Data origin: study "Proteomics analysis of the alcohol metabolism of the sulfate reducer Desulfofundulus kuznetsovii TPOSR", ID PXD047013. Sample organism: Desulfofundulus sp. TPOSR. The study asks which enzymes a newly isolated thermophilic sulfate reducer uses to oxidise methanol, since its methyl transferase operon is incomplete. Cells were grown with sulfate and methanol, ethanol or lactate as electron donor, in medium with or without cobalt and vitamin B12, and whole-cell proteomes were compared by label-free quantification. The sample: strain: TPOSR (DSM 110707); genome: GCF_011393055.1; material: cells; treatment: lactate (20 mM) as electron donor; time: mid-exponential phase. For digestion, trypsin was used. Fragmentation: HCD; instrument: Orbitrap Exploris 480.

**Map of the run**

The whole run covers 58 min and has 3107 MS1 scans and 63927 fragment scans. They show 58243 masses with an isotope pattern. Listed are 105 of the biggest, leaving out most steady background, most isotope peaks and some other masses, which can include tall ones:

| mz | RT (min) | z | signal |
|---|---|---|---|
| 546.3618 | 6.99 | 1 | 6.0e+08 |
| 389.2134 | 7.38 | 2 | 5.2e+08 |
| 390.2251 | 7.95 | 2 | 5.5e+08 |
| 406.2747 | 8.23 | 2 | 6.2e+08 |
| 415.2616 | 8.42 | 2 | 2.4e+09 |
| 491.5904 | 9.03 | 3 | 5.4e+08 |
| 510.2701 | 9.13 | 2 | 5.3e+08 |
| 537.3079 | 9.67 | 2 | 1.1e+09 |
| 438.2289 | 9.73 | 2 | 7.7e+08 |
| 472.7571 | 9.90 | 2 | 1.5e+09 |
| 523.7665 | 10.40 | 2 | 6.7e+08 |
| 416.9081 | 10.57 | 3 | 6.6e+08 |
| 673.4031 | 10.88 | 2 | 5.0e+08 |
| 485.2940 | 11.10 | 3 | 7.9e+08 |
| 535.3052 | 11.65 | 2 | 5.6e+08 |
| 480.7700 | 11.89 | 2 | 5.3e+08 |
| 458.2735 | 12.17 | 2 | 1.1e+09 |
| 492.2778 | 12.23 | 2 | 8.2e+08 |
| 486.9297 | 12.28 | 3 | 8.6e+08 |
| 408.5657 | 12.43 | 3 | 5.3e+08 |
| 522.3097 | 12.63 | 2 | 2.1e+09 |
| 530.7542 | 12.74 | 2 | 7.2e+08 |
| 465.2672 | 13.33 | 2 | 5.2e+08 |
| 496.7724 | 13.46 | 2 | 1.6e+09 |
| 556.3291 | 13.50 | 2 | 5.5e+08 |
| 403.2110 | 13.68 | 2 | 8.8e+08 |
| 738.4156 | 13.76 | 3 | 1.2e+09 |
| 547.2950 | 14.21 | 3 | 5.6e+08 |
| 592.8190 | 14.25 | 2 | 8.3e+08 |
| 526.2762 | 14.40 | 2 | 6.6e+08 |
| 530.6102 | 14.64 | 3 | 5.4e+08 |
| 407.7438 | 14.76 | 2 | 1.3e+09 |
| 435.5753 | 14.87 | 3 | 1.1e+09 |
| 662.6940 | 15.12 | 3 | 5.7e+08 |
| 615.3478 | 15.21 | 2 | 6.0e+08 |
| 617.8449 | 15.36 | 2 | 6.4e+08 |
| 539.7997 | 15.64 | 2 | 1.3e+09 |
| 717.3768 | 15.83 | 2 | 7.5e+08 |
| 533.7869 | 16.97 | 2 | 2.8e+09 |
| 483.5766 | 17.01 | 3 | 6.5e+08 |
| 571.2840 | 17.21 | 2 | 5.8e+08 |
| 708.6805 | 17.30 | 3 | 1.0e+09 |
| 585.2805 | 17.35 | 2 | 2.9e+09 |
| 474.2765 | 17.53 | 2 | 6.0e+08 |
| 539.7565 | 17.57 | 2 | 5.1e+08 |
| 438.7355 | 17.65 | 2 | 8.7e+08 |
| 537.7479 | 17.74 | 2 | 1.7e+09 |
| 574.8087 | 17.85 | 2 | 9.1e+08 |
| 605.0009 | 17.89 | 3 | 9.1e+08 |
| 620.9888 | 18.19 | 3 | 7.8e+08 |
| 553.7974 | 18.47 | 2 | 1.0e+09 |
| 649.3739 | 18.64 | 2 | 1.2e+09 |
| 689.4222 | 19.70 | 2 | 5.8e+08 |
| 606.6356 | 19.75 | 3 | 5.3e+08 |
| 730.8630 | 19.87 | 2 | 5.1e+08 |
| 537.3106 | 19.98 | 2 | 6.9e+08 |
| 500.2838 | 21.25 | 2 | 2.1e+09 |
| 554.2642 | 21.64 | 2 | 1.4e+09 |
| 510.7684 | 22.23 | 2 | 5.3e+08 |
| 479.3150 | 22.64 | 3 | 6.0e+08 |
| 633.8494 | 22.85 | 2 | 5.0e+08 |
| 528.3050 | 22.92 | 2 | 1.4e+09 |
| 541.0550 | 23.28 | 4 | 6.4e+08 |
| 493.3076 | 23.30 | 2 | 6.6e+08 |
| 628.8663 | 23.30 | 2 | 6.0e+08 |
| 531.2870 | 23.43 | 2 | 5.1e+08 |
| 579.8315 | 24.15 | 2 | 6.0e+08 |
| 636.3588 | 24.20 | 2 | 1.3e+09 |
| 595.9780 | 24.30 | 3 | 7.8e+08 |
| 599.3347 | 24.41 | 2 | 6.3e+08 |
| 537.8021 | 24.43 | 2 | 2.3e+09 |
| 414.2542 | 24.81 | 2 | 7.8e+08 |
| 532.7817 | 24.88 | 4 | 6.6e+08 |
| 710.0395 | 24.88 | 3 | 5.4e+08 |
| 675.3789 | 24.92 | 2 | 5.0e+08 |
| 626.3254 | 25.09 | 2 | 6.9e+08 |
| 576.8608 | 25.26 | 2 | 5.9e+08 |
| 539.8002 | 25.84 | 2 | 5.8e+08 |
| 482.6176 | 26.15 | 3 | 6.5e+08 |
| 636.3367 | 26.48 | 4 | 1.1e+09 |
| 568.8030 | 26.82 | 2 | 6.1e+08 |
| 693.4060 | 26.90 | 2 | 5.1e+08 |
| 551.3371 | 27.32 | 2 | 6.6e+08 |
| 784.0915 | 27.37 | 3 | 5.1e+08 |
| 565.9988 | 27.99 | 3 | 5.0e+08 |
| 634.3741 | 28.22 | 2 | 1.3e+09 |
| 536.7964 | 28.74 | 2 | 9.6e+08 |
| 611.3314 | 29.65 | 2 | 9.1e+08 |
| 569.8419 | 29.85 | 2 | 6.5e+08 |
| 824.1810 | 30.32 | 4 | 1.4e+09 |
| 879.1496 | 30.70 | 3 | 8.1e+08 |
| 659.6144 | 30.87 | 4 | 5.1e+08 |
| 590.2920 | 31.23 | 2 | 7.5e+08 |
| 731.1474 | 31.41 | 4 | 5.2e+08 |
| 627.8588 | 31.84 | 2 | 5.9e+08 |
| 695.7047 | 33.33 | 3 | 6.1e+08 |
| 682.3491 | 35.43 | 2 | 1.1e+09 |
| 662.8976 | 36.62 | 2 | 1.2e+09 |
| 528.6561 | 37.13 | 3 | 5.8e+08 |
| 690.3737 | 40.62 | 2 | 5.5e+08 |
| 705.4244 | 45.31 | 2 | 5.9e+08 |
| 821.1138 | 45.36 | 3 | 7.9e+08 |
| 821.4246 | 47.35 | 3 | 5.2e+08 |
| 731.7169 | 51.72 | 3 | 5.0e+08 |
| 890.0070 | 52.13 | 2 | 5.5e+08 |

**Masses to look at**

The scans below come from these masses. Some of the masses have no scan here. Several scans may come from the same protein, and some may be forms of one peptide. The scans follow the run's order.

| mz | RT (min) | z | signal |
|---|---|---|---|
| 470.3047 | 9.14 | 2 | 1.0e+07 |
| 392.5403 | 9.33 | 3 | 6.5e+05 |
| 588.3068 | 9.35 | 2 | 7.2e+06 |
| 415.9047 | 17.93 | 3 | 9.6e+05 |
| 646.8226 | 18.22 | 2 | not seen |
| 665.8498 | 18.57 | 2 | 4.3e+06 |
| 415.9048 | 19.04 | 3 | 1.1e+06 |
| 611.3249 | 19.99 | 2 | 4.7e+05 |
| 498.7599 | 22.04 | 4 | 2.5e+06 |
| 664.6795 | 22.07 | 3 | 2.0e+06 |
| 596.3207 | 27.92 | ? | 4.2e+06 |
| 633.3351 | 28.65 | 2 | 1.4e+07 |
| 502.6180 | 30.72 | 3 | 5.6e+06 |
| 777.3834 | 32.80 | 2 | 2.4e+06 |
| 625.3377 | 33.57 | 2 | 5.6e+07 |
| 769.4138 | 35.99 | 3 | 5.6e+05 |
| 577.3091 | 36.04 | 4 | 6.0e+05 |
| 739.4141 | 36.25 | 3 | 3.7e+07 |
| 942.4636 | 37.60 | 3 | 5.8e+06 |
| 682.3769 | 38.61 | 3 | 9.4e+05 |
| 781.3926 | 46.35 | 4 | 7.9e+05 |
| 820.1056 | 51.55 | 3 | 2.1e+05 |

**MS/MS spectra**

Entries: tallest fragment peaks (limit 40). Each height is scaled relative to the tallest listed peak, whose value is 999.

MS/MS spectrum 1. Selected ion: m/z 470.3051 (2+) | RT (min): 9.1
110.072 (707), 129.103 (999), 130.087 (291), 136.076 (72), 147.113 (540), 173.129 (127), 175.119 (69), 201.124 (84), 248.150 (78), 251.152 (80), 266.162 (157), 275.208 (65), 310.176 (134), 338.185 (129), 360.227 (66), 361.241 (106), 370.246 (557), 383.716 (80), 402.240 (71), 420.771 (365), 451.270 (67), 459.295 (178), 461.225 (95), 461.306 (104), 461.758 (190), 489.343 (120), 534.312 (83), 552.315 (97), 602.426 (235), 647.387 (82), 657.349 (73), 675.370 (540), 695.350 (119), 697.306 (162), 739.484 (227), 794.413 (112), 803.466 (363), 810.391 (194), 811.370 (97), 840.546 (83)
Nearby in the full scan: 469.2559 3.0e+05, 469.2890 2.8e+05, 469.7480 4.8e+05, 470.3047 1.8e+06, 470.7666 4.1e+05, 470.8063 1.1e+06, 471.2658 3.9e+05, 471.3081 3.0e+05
Peptide call: no confident match

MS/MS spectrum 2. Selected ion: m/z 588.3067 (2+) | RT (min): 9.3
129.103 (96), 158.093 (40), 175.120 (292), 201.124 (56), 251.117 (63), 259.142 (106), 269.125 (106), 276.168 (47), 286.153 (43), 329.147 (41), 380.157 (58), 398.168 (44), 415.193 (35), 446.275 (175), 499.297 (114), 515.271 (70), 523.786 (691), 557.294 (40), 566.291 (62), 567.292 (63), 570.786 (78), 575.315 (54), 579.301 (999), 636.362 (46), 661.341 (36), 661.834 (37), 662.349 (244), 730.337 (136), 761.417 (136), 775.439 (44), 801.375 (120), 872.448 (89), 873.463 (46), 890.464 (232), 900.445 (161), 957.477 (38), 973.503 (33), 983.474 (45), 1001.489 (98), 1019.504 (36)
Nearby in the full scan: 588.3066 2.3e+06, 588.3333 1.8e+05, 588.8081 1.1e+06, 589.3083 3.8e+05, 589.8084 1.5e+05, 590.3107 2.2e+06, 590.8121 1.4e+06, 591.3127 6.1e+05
Peptide call: EREVSEAVTR (confidence 99%)
Fragment assignments:
| m/z | ion |
|---|---|
| 158.093 | y(1)-NH3 |
| 175.120 | y(1) |
| 201.124 | internal-VT |
| 259.142 | y(2)-NH3 |
| 269.125 | b(2)-NH3 |
| 276.168 | y(2) |
| 286.153 | b(2) |
| 398.168 | b(3)-NH3 |
| 415.193 | b(3) |
| 446.275 | y(4) |
| 515.271 | y(9)-NH3++ |
| 523.786 | y(9)++ |
| 575.315 | y(5) |
| 579.301 | parent-H2O++ |
| 662.349 | y(6) |
| 730.337 | b(6) |
| 761.417 | y(7) |
| 801.375 | b(7) |
| 872.448 | y(8)-H2O |
| 890.464 | y(8) |
| 900.445 | b(8) |
| 973.503 | a(9) |
| 983.474 | b(9)-H2O |
| 1001.489 | b(9) |

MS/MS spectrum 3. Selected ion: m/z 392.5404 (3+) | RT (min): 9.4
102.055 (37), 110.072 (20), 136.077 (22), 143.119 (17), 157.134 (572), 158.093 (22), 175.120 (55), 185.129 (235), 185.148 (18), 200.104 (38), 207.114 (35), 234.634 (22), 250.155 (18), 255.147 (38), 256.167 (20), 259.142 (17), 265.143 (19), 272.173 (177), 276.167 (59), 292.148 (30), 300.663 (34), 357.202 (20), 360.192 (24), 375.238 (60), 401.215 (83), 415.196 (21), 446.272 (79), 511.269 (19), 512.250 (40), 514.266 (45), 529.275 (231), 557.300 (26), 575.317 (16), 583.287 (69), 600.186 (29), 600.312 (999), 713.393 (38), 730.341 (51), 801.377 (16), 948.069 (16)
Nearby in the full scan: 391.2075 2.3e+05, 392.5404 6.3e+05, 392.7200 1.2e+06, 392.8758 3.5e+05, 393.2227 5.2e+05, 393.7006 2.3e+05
The same neutral mass as scan 2, at another charge and at about the same time. The peaks in common include that scan's b(3), b(6), b(7), y(1), y(2), y(4) and y(5).
Peptide call: EREVSEAVTR (confidence 99%)
Fragment assignments:
| m/z | ion |
|---|---|
| 102.055 | a(1) |
| 158.093 | y(1)-NH3 |
| 175.120 | y(1) |
| 259.142 | y(2)-NH3 |
| 276.167 | y(2) |
| 292.148 | b(5)-H2O++ |
| 375.238 | y(3) |
| 415.196 | b(3) |
| 446.272 | y(4) |
| 514.266 | b(4) |
| 557.300 | y(5)-H2O |
| 575.317 | y(5) |
| 583.287 | b(5)-H2O |
| 730.341 | b(6) |
| 801.377 | b(7) |

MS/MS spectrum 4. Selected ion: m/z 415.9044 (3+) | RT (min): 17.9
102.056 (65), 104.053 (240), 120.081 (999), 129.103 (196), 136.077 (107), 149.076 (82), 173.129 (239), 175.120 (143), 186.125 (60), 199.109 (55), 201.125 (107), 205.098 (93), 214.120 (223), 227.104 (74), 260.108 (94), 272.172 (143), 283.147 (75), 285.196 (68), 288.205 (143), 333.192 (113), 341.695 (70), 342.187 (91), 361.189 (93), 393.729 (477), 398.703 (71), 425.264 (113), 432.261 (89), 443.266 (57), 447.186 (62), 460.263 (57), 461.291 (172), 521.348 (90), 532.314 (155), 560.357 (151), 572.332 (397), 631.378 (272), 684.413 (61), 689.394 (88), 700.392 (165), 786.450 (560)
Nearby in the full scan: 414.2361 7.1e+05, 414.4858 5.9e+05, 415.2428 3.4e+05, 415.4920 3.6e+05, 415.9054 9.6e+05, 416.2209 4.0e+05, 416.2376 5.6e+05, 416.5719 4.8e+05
Peptide call: FGGVVPEVASRK (confidence 99%)
Fragment assignments:
| m/z | ion |
|---|---|
| 102.056 | imm E |
| 120.081 | imm F |
| 129.103 | y(1)-H2O |
| 199.109 | internal-PE-CO |
| 205.098 | b(2) |
| 214.120 | internal-GGV |
| 227.104 | internal-PE |
| 272.172 | y(5)-NH3++ |
| 333.192 | a(4) |
| 361.189 | b(4) |
| 393.729 | y(7)++ |
| 432.261 | a(5) |
| 443.266 | y(8)++ |
| 460.263 | b(5) |
| 461.291 | y(4) |
| 560.357 | y(5) |
| 689.394 | y(6) |
| 786.450 | y(7) |

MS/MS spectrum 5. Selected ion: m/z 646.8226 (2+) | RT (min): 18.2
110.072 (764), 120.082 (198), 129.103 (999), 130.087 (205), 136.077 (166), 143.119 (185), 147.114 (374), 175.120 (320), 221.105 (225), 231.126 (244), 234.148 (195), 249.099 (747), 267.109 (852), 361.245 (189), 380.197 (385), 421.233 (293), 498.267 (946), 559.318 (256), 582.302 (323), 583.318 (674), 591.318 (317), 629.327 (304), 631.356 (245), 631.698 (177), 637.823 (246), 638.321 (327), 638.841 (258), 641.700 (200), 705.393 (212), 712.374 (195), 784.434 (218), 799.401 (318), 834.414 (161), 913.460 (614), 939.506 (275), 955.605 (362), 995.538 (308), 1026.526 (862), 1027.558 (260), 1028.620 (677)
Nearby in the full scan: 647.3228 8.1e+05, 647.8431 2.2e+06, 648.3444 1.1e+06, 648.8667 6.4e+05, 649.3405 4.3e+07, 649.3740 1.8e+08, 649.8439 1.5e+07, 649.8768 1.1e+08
Peptide call: EHLNSGYMTLK (confidence 99%)
Fragment assignments:
| m/z | ion |
|---|---|
| 110.072 | imm H |
| 129.103 | y(1)-H2O |
| 130.087 | y(1)-NH3 |
| 136.077 | imm Y |
| 147.114 | y(1) |
| 249.099 | b(2)-H2O |
| 267.109 | b(2) |
| 361.245 | y(3) |
| 380.197 | b(3) |
| 582.302 | y(10)++ |
| 637.823 | parent-H2O++ |
| 638.321 | y(5)-NH3 |
| 712.374 | y(6) |
| 799.401 | y(7) |
| 913.460 | y(8) |
| 1026.526 | y(9) |

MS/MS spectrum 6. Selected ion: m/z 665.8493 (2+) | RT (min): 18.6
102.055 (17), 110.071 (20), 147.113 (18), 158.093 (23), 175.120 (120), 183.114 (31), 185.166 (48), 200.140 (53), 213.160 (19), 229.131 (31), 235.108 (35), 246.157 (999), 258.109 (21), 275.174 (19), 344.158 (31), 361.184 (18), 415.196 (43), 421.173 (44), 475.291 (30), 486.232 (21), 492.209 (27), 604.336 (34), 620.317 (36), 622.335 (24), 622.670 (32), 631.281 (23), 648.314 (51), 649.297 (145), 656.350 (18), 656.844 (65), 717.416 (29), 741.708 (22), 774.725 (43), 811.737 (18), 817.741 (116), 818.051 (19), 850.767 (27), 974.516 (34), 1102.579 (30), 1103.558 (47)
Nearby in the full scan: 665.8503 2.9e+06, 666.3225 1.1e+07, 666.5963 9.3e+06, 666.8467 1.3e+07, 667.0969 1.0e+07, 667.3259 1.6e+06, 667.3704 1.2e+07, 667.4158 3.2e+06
Peptide call: QVEEQIESIQK (confidence 90%)
Fragment assignments:
| m/z | ion |
|---|---|
| 102.055 | imm E |
| 147.113 | y(1) |
| 200.140 | a(2) |
| 275.174 | y(2) |
| 475.291 | y(4) |
| 604.336 | y(5) |
| 656.844 | parent-H2O++ |
| 717.416 | y(6) |
| 974.516 | y(8) |
| 1103.558 | y(9) |

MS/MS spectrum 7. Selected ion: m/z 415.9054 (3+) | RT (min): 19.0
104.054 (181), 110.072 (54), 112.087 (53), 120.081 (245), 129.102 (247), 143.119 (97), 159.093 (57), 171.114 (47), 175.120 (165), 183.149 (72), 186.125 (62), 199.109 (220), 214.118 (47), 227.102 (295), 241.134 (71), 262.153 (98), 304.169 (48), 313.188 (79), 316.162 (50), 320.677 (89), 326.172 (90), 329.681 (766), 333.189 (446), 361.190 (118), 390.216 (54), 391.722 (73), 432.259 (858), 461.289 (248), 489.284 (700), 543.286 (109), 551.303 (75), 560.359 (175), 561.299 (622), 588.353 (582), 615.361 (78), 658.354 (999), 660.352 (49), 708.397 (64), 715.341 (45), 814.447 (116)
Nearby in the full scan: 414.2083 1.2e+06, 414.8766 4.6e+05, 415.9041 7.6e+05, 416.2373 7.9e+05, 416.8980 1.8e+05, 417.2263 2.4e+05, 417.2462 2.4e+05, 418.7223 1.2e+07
Peptide call: KFGGVVPEVASR (confidence 99%)
Fragment assignments:
| m/z | ion |
|---|---|
| 112.087 | imm R-NH3 |
| 120.081 | imm F |
| 143.119 | internal-VA-CO |
| 171.114 | internal-VA |
| 175.120 | y(1) |
| 199.109 | internal-PE-CO |
| 214.118 | internal-GGV |
| 227.102 | internal-PE |
| 262.153 | y(2) |
| 313.188 | internal-GGVV |
| 320.677 | y(6)-H2O++ |
| 326.172 | internal-VPE |
| 329.681 | y(6)++ |
| 333.189 | b(3) |
| 361.190 | internal-FGGV |
| 390.216 | b(4) |
| 432.259 | y(4) |
| 461.289 | a(5) |
| 489.284 | b(5) |
| 543.286 | y(5)-H2O |
| 560.359 | a(6) |
| 561.299 | y(5) |
| 588.353 | b(6) |
| 658.354 | y(6) |
| 814.447 | b(8) |

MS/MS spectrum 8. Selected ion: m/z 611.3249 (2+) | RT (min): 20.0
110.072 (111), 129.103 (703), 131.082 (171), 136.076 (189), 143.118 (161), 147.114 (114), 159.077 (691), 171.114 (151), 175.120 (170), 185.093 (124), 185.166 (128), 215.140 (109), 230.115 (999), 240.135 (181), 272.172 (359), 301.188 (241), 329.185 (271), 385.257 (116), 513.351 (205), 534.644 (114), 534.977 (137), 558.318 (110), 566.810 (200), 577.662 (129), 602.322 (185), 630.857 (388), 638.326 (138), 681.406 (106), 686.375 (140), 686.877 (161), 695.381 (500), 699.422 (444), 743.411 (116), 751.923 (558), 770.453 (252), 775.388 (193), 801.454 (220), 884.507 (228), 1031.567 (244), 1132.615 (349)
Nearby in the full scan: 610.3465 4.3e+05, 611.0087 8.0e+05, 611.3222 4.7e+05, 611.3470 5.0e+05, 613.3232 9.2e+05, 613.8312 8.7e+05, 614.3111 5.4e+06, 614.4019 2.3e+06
Peptide call: IGYLHTTNFR (confidence 75%) or anything else (confidence 25%)
Fragment assignments:
| m/z | ion |
|---|---|
| 110.072 | imm H |
| 136.076 | imm Y |
| 143.118 | a(2) |
| 171.114 | b(2) |
| 175.120 | y(1) |
| 602.322 | parent-H2O++ |
| 638.326 | y(5) |
| 775.388 | y(6) |
Looks chimeric with: TGAVIEKTFNAGEKIPR, charge 3, m/z 611.01; its peaks: b(2) 159.077, b(3) 230.115, y(2) 272.172, b(4) 329.185, y(3) 385.257, y(4) 513.351, y(7) 770.453, y(9) 1031.567, y(10) 1132.615

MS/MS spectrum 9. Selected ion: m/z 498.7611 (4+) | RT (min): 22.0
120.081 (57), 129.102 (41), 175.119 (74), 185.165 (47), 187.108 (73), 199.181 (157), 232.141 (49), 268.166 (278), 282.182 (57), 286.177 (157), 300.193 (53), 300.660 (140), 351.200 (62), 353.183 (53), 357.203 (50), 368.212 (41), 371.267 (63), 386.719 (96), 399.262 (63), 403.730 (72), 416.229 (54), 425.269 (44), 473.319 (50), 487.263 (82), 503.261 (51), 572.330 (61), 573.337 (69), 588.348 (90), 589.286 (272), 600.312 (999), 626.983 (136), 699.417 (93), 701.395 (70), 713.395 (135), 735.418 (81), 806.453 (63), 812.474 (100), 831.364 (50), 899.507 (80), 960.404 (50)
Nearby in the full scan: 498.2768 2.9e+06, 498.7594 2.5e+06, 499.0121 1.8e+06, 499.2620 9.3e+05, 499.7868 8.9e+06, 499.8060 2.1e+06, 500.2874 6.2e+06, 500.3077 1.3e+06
Peptide call: LLGSTRDDAAGEAFDKVAR (confidence 90%)
Fragment assignments:
| m/z | ion |
|---|---|
| 120.081 | imm F |
| 175.119 | y(1) |
| 199.181 | a(2) |
| 368.212 | y(6)++ |
| 403.730 | y(7)++ |
| 473.319 | y(4) |
| 588.348 | y(5) |
| 589.286 | y(17)+++ |
| 626.983 | y(18)+++ |
| 735.418 | y(6) |
| 806.453 | y(7) |

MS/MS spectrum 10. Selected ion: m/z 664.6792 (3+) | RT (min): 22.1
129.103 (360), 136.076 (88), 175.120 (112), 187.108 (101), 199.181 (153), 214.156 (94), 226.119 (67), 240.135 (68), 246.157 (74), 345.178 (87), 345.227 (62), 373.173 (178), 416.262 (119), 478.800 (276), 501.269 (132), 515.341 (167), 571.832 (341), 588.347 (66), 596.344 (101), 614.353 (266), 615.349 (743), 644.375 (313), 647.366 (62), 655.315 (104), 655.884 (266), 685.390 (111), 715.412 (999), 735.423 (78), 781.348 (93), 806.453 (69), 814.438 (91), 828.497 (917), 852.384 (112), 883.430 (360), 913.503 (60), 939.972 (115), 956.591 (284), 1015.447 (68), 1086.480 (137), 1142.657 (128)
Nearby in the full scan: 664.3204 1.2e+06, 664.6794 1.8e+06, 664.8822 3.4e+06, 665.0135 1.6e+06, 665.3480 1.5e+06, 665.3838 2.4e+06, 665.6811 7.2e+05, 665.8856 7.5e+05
The same neutral mass as scan 9, at another charge and at about the same time. Shared peaks include that scan's y(1), y(5), y(6) and y(7).
Peptide call: LLGSTRDDAAGEAFDKVAR (confidence 90%)
Fragment assignments:
| m/z | ion |
|---|---|
| 175.120 | y(1) |
| 199.181 | a(2) |
| 246.157 | y(2) |
| 345.227 | y(3) |
| 588.347 | y(5) |
| 735.423 | y(6) |
| 806.453 | y(7) |
| 883.430 | y(17)++ |
| 939.972 | y(18)++ |

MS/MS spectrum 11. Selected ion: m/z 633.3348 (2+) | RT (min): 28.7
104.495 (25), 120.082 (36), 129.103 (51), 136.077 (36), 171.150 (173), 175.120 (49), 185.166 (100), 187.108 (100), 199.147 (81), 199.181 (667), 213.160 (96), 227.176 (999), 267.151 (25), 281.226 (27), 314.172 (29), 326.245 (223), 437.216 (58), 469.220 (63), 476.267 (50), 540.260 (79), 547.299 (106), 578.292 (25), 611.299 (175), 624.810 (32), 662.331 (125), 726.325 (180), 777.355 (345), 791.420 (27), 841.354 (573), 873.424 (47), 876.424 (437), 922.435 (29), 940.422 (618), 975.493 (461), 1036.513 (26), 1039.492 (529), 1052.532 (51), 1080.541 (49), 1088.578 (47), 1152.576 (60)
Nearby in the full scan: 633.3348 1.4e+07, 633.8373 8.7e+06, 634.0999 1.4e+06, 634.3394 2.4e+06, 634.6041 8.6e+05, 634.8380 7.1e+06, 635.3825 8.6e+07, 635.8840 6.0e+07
Peptide call: ILVVDDAAFM(ox)R (confidence 99%)
Fragment assignments:
| m/z | ion |
|---|---|
| 120.082 | imm F |
| 171.150 | internal-VV-CO |
| 175.120 | y(1) |
| 185.166 | internal-LV-CO |
| 199.147 | internal-VV |
| 199.181 | a(2) |
| 213.160 | internal-LV |
| 227.176 | b(2) |
| 314.172 | internal-VVD |
| 326.245 | b(3) |
| 469.220 | y(3) |
| 476.267 | y(4)-CH4SO |
| 540.260 | y(4) |
| 547.299 | y(5)-CH4SO |
| 611.299 | y(5) |
| 662.331 | y(6)-CH4SO |
| 726.325 | y(6) |
| 777.355 | y(7)-CH4SO |
| 841.354 | y(7) |
| 876.424 | y(8)-CH4SO |
| 940.422 | y(8) |
| 975.493 | y(9)-CH4SO |
| 1039.492 | y(9) |
| 1088.578 | y(10)-CH4SO |
| 1152.576 | y(10) |

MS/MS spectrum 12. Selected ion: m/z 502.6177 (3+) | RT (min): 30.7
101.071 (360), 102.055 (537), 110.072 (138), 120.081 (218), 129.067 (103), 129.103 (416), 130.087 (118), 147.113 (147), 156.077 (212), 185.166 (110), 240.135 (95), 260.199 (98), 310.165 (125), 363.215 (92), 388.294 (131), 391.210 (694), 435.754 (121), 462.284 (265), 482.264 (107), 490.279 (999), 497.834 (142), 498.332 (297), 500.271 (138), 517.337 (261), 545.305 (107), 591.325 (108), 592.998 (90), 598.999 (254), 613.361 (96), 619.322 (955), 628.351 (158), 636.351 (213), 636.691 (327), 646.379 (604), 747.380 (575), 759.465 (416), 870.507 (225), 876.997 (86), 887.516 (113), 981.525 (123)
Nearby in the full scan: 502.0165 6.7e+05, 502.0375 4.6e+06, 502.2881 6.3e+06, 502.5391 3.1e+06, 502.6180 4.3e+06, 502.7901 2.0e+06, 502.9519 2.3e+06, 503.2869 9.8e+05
Peptide call: RSFVEQLEEKLK (confidence 99%)
Fragment assignments:
| m/z | ion |
|---|---|
| 101.071 | imm Q |
| 102.055 | imm E |
| 120.081 | imm F |
| 129.103 | y(1)-H2O |
| 130.087 | y(1)-NH3 |
| 147.113 | y(1) |
| 260.199 | y(2) |
| 310.165 | b(5)++ |
| 363.215 | a(3) |
| 388.294 | y(3) |
| 391.210 | b(3) |
| 435.754 | y(7)-NH3++ |
| 462.284 | a(4) |
| 490.279 | b(4) |
| 500.271 | y(8)-NH3++ |
| 517.337 | y(4) |
| 591.325 | a(5) |
| 619.322 | b(5) |
| 646.379 | y(5) |
| 747.380 | b(6) |
| 759.465 | y(6) |
| 887.516 | y(7) |

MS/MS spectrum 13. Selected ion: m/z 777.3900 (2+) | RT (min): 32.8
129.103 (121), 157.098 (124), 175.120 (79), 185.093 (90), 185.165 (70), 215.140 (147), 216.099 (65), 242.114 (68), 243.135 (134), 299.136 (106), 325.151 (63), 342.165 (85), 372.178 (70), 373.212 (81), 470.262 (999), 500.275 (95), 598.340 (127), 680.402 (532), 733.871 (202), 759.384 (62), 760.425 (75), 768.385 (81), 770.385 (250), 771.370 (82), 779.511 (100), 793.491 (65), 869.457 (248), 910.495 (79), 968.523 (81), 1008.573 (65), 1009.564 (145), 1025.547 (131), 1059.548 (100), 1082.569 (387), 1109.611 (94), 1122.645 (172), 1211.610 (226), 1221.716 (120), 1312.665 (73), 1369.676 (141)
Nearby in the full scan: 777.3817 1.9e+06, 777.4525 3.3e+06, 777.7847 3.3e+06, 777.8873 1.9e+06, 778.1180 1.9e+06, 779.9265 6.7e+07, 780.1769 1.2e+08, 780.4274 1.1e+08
Peptide call: none found

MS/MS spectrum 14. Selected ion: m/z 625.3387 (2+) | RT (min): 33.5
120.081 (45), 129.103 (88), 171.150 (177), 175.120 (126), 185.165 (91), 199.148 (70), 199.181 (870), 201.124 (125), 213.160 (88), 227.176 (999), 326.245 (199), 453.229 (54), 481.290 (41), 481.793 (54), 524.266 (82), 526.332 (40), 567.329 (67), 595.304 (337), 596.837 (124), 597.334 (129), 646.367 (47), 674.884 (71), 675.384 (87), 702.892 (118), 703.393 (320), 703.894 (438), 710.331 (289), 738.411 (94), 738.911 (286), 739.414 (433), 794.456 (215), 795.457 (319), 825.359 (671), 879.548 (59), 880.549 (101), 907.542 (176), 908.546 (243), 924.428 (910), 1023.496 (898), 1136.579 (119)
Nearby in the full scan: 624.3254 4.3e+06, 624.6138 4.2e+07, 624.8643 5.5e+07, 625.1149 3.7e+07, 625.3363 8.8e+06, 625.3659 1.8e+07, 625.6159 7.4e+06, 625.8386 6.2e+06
Against scan 11, this peptide measures about 15.99 Da lighter. Recurring here: scan 11's b(2), b(3) and y(1). Shifted by that mass: scan 11's y(3) to 453.229, y(4) to 524.266, y(5) to 595.304, y(6) to 710.331, y(7) to 825.359.
Peptide call: ILVVDDAAFMR (confidence 99%)
Fragment assignments:
| m/z | ion |
|---|---|
| 120.081 | imm F |
| 175.120 | y(1) |
| 185.165 | internal-LV-CO |
| 199.181 | a(2) |
| 213.160 | internal-LV |
| 227.176 | b(2) |
| 326.245 | b(3) |
| 453.229 | y(3) |
| 524.266 | y(4) |
| 595.304 | y(5) |
| 710.331 | y(6) |
| 825.359 | y(7) |
| 924.428 | y(8) |
| 1023.496 | y(9) |
| 1136.579 | y(10) |

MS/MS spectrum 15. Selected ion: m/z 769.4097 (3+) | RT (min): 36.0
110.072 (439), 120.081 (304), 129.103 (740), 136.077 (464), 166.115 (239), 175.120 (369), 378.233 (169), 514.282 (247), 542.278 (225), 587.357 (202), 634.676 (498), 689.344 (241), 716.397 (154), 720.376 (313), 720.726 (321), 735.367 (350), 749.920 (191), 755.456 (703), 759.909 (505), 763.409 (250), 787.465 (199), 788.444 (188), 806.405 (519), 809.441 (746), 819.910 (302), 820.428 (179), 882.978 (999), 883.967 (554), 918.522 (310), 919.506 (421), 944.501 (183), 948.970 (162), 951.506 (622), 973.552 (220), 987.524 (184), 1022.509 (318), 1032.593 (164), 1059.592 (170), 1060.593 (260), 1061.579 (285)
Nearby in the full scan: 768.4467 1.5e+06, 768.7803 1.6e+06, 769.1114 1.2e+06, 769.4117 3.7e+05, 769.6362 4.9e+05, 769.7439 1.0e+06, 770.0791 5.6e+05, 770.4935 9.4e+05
Peptide call: FSGLHFVSGLSNVSFGLPERR (confidence 90%)
Fragment assignments:
| m/z | ion |
|---|---|
| 110.072 | imm H |
| 120.081 | imm F |
| 166.115 | y(2)++ |
| 175.120 | y(1) |
| 514.282 | b(10)-H2O++ |
| 542.278 | b(5) |
| 689.344 | b(6) |
| 716.397 | y(13)++ |
| 759.909 | y(14)++ |
| 763.409 | parent-H2O+++ |
| 809.441 | y(15)++ |
| 882.978 | y(16)++ |
| 944.501 | y(8)-NH3 |
| 951.506 | y(17)++ |
| 1060.593 | y(9) |

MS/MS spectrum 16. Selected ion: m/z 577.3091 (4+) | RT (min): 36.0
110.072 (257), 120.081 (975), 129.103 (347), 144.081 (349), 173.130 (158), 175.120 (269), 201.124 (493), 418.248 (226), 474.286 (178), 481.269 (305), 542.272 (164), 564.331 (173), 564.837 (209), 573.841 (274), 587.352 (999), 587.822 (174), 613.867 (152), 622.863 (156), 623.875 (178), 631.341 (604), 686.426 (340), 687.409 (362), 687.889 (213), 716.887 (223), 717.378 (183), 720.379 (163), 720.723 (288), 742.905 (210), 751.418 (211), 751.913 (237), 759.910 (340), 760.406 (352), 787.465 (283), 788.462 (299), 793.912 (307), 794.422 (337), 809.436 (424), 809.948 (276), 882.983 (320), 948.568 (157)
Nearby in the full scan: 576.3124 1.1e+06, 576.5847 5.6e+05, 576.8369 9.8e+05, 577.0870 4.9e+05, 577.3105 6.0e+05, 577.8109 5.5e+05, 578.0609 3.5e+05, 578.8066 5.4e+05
The same neutral mass as scan 15, at another charge and at about the same time. Recurring here: scan 15's b(5), y(1), y(14)++, y(15)++ and y(16)++.
Peptide call: FSGLHFVSGLSNVSFGLPERR (confidence 90%)
Fragment assignments:
| m/z | ion |
|---|---|
| 110.072 | imm H |
| 120.081 | imm F |
| 175.120 | y(1) |
| 481.269 | y(8)++ |
| 542.272 | b(5) |
| 587.822 | y(10)++ |
| 631.341 | y(11)++ |
| 687.889 | y(12)++ |
| 720.379 | y(20)+++ |
| 759.910 | y(14)++ |
| 760.406 | y(14)++ isotope |
| 809.436 | y(15)++ |
| 882.983 | y(16)++ |

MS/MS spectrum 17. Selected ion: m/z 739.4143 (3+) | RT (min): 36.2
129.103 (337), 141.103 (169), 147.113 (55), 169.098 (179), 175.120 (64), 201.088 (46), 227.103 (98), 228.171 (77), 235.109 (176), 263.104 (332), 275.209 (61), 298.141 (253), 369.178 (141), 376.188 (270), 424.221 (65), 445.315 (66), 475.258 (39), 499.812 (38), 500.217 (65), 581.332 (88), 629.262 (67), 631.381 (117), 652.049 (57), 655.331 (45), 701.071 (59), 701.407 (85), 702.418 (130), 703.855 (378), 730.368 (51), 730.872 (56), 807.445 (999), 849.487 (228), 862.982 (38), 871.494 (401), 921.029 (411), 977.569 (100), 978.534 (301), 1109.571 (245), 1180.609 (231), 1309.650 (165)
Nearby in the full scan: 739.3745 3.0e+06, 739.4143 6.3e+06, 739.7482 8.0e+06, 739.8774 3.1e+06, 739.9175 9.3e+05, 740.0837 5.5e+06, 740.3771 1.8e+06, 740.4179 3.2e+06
Peptide call: DFIVKPFQQDRLLQAIER (confidence 60%) or DFIVKPFQQDRILQAIER (confidence 30%)
The sequence fits with Ile and with Leu.
Fragment assignments, taking the likeliest candidate:
| m/z | ion |
|---|---|
| 175.120 | y(1) |
| 228.171 | internal-VK |
| 235.109 | a(2) |
| 263.104 | b(2) |
| 376.188 | b(3) |
| 475.258 | b(4) |
| 499.812 | y(8)++ |
| 652.049 | y(16)+++ |
| 701.071 | y(17)+++ |
| 701.407 | y(17)+++ isotope |
| 807.445 | y(13)++ |
| 862.982 | y(14)-NH3++ |
| 871.494 | y(14)++ |
| 921.029 | y(15)++ |
| 977.569 | y(16)++ |

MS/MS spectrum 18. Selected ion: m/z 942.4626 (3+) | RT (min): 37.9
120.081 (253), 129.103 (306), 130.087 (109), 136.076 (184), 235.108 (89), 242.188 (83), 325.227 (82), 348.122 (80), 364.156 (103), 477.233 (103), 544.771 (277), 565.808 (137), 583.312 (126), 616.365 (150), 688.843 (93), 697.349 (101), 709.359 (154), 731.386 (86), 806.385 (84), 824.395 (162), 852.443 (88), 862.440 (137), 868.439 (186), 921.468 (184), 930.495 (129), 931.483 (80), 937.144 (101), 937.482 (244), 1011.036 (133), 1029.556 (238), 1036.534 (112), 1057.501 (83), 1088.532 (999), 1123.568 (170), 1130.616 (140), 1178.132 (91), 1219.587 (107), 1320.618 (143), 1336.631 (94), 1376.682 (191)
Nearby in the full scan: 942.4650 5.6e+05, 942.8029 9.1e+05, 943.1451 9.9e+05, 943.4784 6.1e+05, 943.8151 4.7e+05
Peptide call: YAELKPDIVTMDITM(ox)PEMDGIEAVK (confidence 85%) or YAELKPDIVTM(ox)DITMPEMDGIEAVK (confidence 10%)
Same sequence; the site is what is uncertain.
Fragment assignments, taking the likeliest candidate:
| m/z | ion |
|---|---|
| 129.103 | y(1)-H2O |
| 130.087 | y(1)-NH3 |
| 136.076 | imm Y |
| 235.108 | b(2) |
| 242.188 | internal-LK |
| 348.122 | internal-TMD |
| 364.156 | b(3) |
| 477.233 | b(4) |
| 544.771 | y(10)++ |
| 565.808 | b(10)++ |
| 616.365 | y(6) |
| 688.843 | b(12)++ |
| 731.386 | y(7) |
| 862.440 | y(8) |
| 930.495 | b(8) |
| 1029.556 | b(9) |
| 1088.532 | y(10) |
| 1130.616 | b(10) |
| 1336.631 | y(12) |
| 1376.682 | b(12) |

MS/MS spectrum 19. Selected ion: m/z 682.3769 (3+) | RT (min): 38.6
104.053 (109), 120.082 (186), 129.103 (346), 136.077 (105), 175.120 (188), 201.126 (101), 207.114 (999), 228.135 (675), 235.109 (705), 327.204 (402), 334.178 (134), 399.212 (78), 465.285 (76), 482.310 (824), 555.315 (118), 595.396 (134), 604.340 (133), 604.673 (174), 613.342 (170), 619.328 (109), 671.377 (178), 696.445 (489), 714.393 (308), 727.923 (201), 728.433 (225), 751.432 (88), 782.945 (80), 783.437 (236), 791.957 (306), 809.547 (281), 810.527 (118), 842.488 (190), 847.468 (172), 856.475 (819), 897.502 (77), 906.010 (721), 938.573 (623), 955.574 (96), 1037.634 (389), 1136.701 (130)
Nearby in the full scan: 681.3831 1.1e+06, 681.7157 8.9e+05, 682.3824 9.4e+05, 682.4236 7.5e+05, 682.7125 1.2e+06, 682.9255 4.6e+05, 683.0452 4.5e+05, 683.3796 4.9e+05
Peptide call: SFVEQLEEKLKTTISHR (confidence 99%)
Fragment assignments:
| m/z | ion |
|---|---|
| 120.082 | imm F |
| 175.120 | y(1) |
| 201.126 | internal-IS |
| 207.114 | a(2) |
| 235.109 | b(2) |
| 334.178 | b(3) |
| 399.212 | y(3) |
| 604.340 | y(15)+++ |
| 604.673 | y(15)+++ isotope |
| 613.342 | y(5) |
| 671.377 | y(11)++ |
| 714.393 | y(6) |
| 727.923 | y(12)++ |
| 782.945 | y(13)-H2O++ |
| 783.437 | y(13)-NH3++ |
| 791.957 | y(13)++ |
| 842.488 | y(7) |
| 847.468 | y(14)-H2O++ |
| 856.475 | y(14)++ |
| 897.502 | y(15)-NH3++ |
| 906.010 | y(15)++ |
| 955.574 | y(8) |
Looks chimeric with: LNVVEITIPPLR, charge 2, m/z 682.42; its peaks: b(2) 228.135, b(3) 327.204, y(4) 482.310, b(5) 555.315, y(5) 595.396, y(6) 696.445, y(8) 938.573, y(9) 1037.634

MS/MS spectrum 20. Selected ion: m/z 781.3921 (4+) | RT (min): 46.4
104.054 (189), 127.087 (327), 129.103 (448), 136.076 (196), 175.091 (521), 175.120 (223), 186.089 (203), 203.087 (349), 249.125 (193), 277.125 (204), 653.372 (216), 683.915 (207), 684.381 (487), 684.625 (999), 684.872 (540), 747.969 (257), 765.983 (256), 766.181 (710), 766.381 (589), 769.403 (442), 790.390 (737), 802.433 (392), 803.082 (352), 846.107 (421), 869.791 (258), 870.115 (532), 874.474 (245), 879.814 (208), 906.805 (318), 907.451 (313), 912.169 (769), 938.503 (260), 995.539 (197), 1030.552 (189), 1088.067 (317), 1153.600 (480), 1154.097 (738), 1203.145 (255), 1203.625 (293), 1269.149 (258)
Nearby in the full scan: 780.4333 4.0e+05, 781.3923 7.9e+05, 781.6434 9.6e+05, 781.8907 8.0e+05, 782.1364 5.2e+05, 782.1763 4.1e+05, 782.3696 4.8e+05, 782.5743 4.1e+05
Peptide call: AMGQQAMVMDAIQAGARDFIVKPFQQDR (confidence 90%)
Fragment assignments:
| m/z | ion |
|---|---|
| 104.054 | imm M |
| 175.091 | a(2) |
| 175.120 | y(1) |
| 203.087 | b(2) |
| 769.403 | y(20)+++ |
| 790.390 | y(6) |
| 802.433 | y(21)+++ |
| 846.107 | y(22)+++ |
| 869.791 | y(23)+++ |
| 874.474 | y(15)++ |
| 938.503 | y(16)++ |
| 1030.552 | y(18)++ |
| 1088.067 | y(19)++ |
| 1153.600 | y(20)++ |
| 1154.097 | y(20)++ isotope |
| 1203.145 | y(21)++ |

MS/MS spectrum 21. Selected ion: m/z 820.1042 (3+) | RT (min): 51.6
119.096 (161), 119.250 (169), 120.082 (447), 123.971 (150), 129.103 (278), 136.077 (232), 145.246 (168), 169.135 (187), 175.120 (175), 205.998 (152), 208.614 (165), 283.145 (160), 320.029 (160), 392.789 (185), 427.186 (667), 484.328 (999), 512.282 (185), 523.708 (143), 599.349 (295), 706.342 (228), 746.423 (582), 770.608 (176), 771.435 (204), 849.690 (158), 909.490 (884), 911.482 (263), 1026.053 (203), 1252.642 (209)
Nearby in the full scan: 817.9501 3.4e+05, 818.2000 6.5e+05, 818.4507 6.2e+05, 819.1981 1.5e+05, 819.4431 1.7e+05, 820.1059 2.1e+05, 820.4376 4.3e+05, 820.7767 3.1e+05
Peptide call: LVNN(deam)LLDAGVPVDDIYFDPLVR (confidence 45%) or LVN(deam)NLLDAGVPVDDIYFDPLVR (confidence 40%)
Fragment assignments, taking the likeliest candidate:
| m/z | ion |
|---|---|
| 120.082 | imm F |
| 136.077 | imm Y |
| 175.120 | y(1) |
| 427.186 | internal-PVDD |
| 484.328 | y(4) |
| 599.349 | y(5) |
| 746.423 | y(6) |
| 909.490 | y(7) |
| 911.482 | b(9) |
| 1252.642 | y(10) |

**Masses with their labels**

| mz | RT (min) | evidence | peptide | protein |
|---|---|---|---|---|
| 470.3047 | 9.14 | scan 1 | unassigned | - |
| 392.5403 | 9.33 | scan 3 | EREVSEAVTR | mutL |
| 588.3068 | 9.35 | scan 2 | EREVSEAVTR | mutL |
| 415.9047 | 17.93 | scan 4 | FGGVVPEVASRK | tsaD |
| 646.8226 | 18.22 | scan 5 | EHLNSGYMTLK | cas1 |
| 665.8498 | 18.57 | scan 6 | QVEEQIESIQK | cas1 |
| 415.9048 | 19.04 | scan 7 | KFGGVVPEVASR | tsaD |
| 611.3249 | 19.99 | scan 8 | IGYLHTTNFR (uncertain) | cas1, if the peptide is right |
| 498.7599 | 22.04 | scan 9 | LLGSTRDDAAGEAFDKVAR | tsaD |
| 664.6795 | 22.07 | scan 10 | LLGSTRDDAAGEAFDKVAR | tsaD |
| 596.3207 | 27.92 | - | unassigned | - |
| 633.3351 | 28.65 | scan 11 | ILVVDDAAFM(ox)R | Stage 0 sporulation protein A homolog (A0A1M6FV12) |
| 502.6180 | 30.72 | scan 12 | RSFVEQLEEKLK | cas1 |
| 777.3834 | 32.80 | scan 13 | unassigned | - |
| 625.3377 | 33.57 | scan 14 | ILVVDDAAFMR | Stage 0 sporulation protein A homolog (A0A1M6FV12) |
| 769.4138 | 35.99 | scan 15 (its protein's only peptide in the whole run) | FSGLHFVSGLSNVSFGLPERR | 5-methyltetrahydrofolate--homocysteine methyltransferase (A0A1M6MDR5) (rests on one peptide) |
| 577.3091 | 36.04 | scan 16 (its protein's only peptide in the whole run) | FSGLHFVSGLSNVSFGLPERR | 5-methyltetrahydrofolate--homocysteine methyltransferase (A0A1M6MDR5) (rests on one peptide) |
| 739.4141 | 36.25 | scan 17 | DFIVKPFQQDRLLQAIER (I or L uncertain) | Stage 0 sporulation protein A homolog (A0A1M6FV12) |
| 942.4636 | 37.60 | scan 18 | YAELKPDIVTMDITM(ox)PEMDGIEAVK (site uncertain) | Stage 0 sporulation protein A homolog (A0A1M6FV12) |
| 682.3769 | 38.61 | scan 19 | SFVEQLEEKLKTTISHR | cas1 |
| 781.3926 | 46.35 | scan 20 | AMGQQAMVMDAIQAGARDFIVKPFQQDR | Stage 0 sporulation protein A homolog (A0A1M6FV12) |
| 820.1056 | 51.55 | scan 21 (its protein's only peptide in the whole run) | LVNN(deam)LLDAGVPVDDIYFDPLVR (uncertain) | 5-methyltetrahydrofolate--homocysteine methyltransferase (A0A1M6MDR5) (rests on one peptide) |

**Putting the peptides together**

- Scans 4, 7, 9 and 10: 3 peptides of tRNA N6-adenosine threonylcarbamoyltransferase (tsaD, A0A6N7ILW0, Desulfofundulus thermobenzoicus). These scans cover residues 40-52 and 155-173 of its 338 residues.
- Scans 5, 6, 12 and 19: 4 peptides of CRISPR-associated endonuclease Cas1 (cas1, A0A1M6MFC4, Desulfofundulus thermosubterraneus). These scans cover residues 80-90, 129-139 and 278-295 of its 331 residues. Scan 8 may belong here too.
- Scans 11, 14, 17, 18 and 20: 4 peptides of Stage 0 sporulation protein A homolog (SAMN02745219_01559, A0A1M6FV12, Desulfofundulus thermosubterraneus). These scans cover residues 5-15, 43-67 and 83-117 of its 124 residues.
- Scans 15, 16 and 21: 2 peptides of 5-methyltetrahydrofolate--homocysteine methyltransferase (SAMN02745219_03408, A0A1M6MDR5, Desulfofundulus thermosubterraneus). These scans cover residues 144-165 and 188-208 of its 266 residues.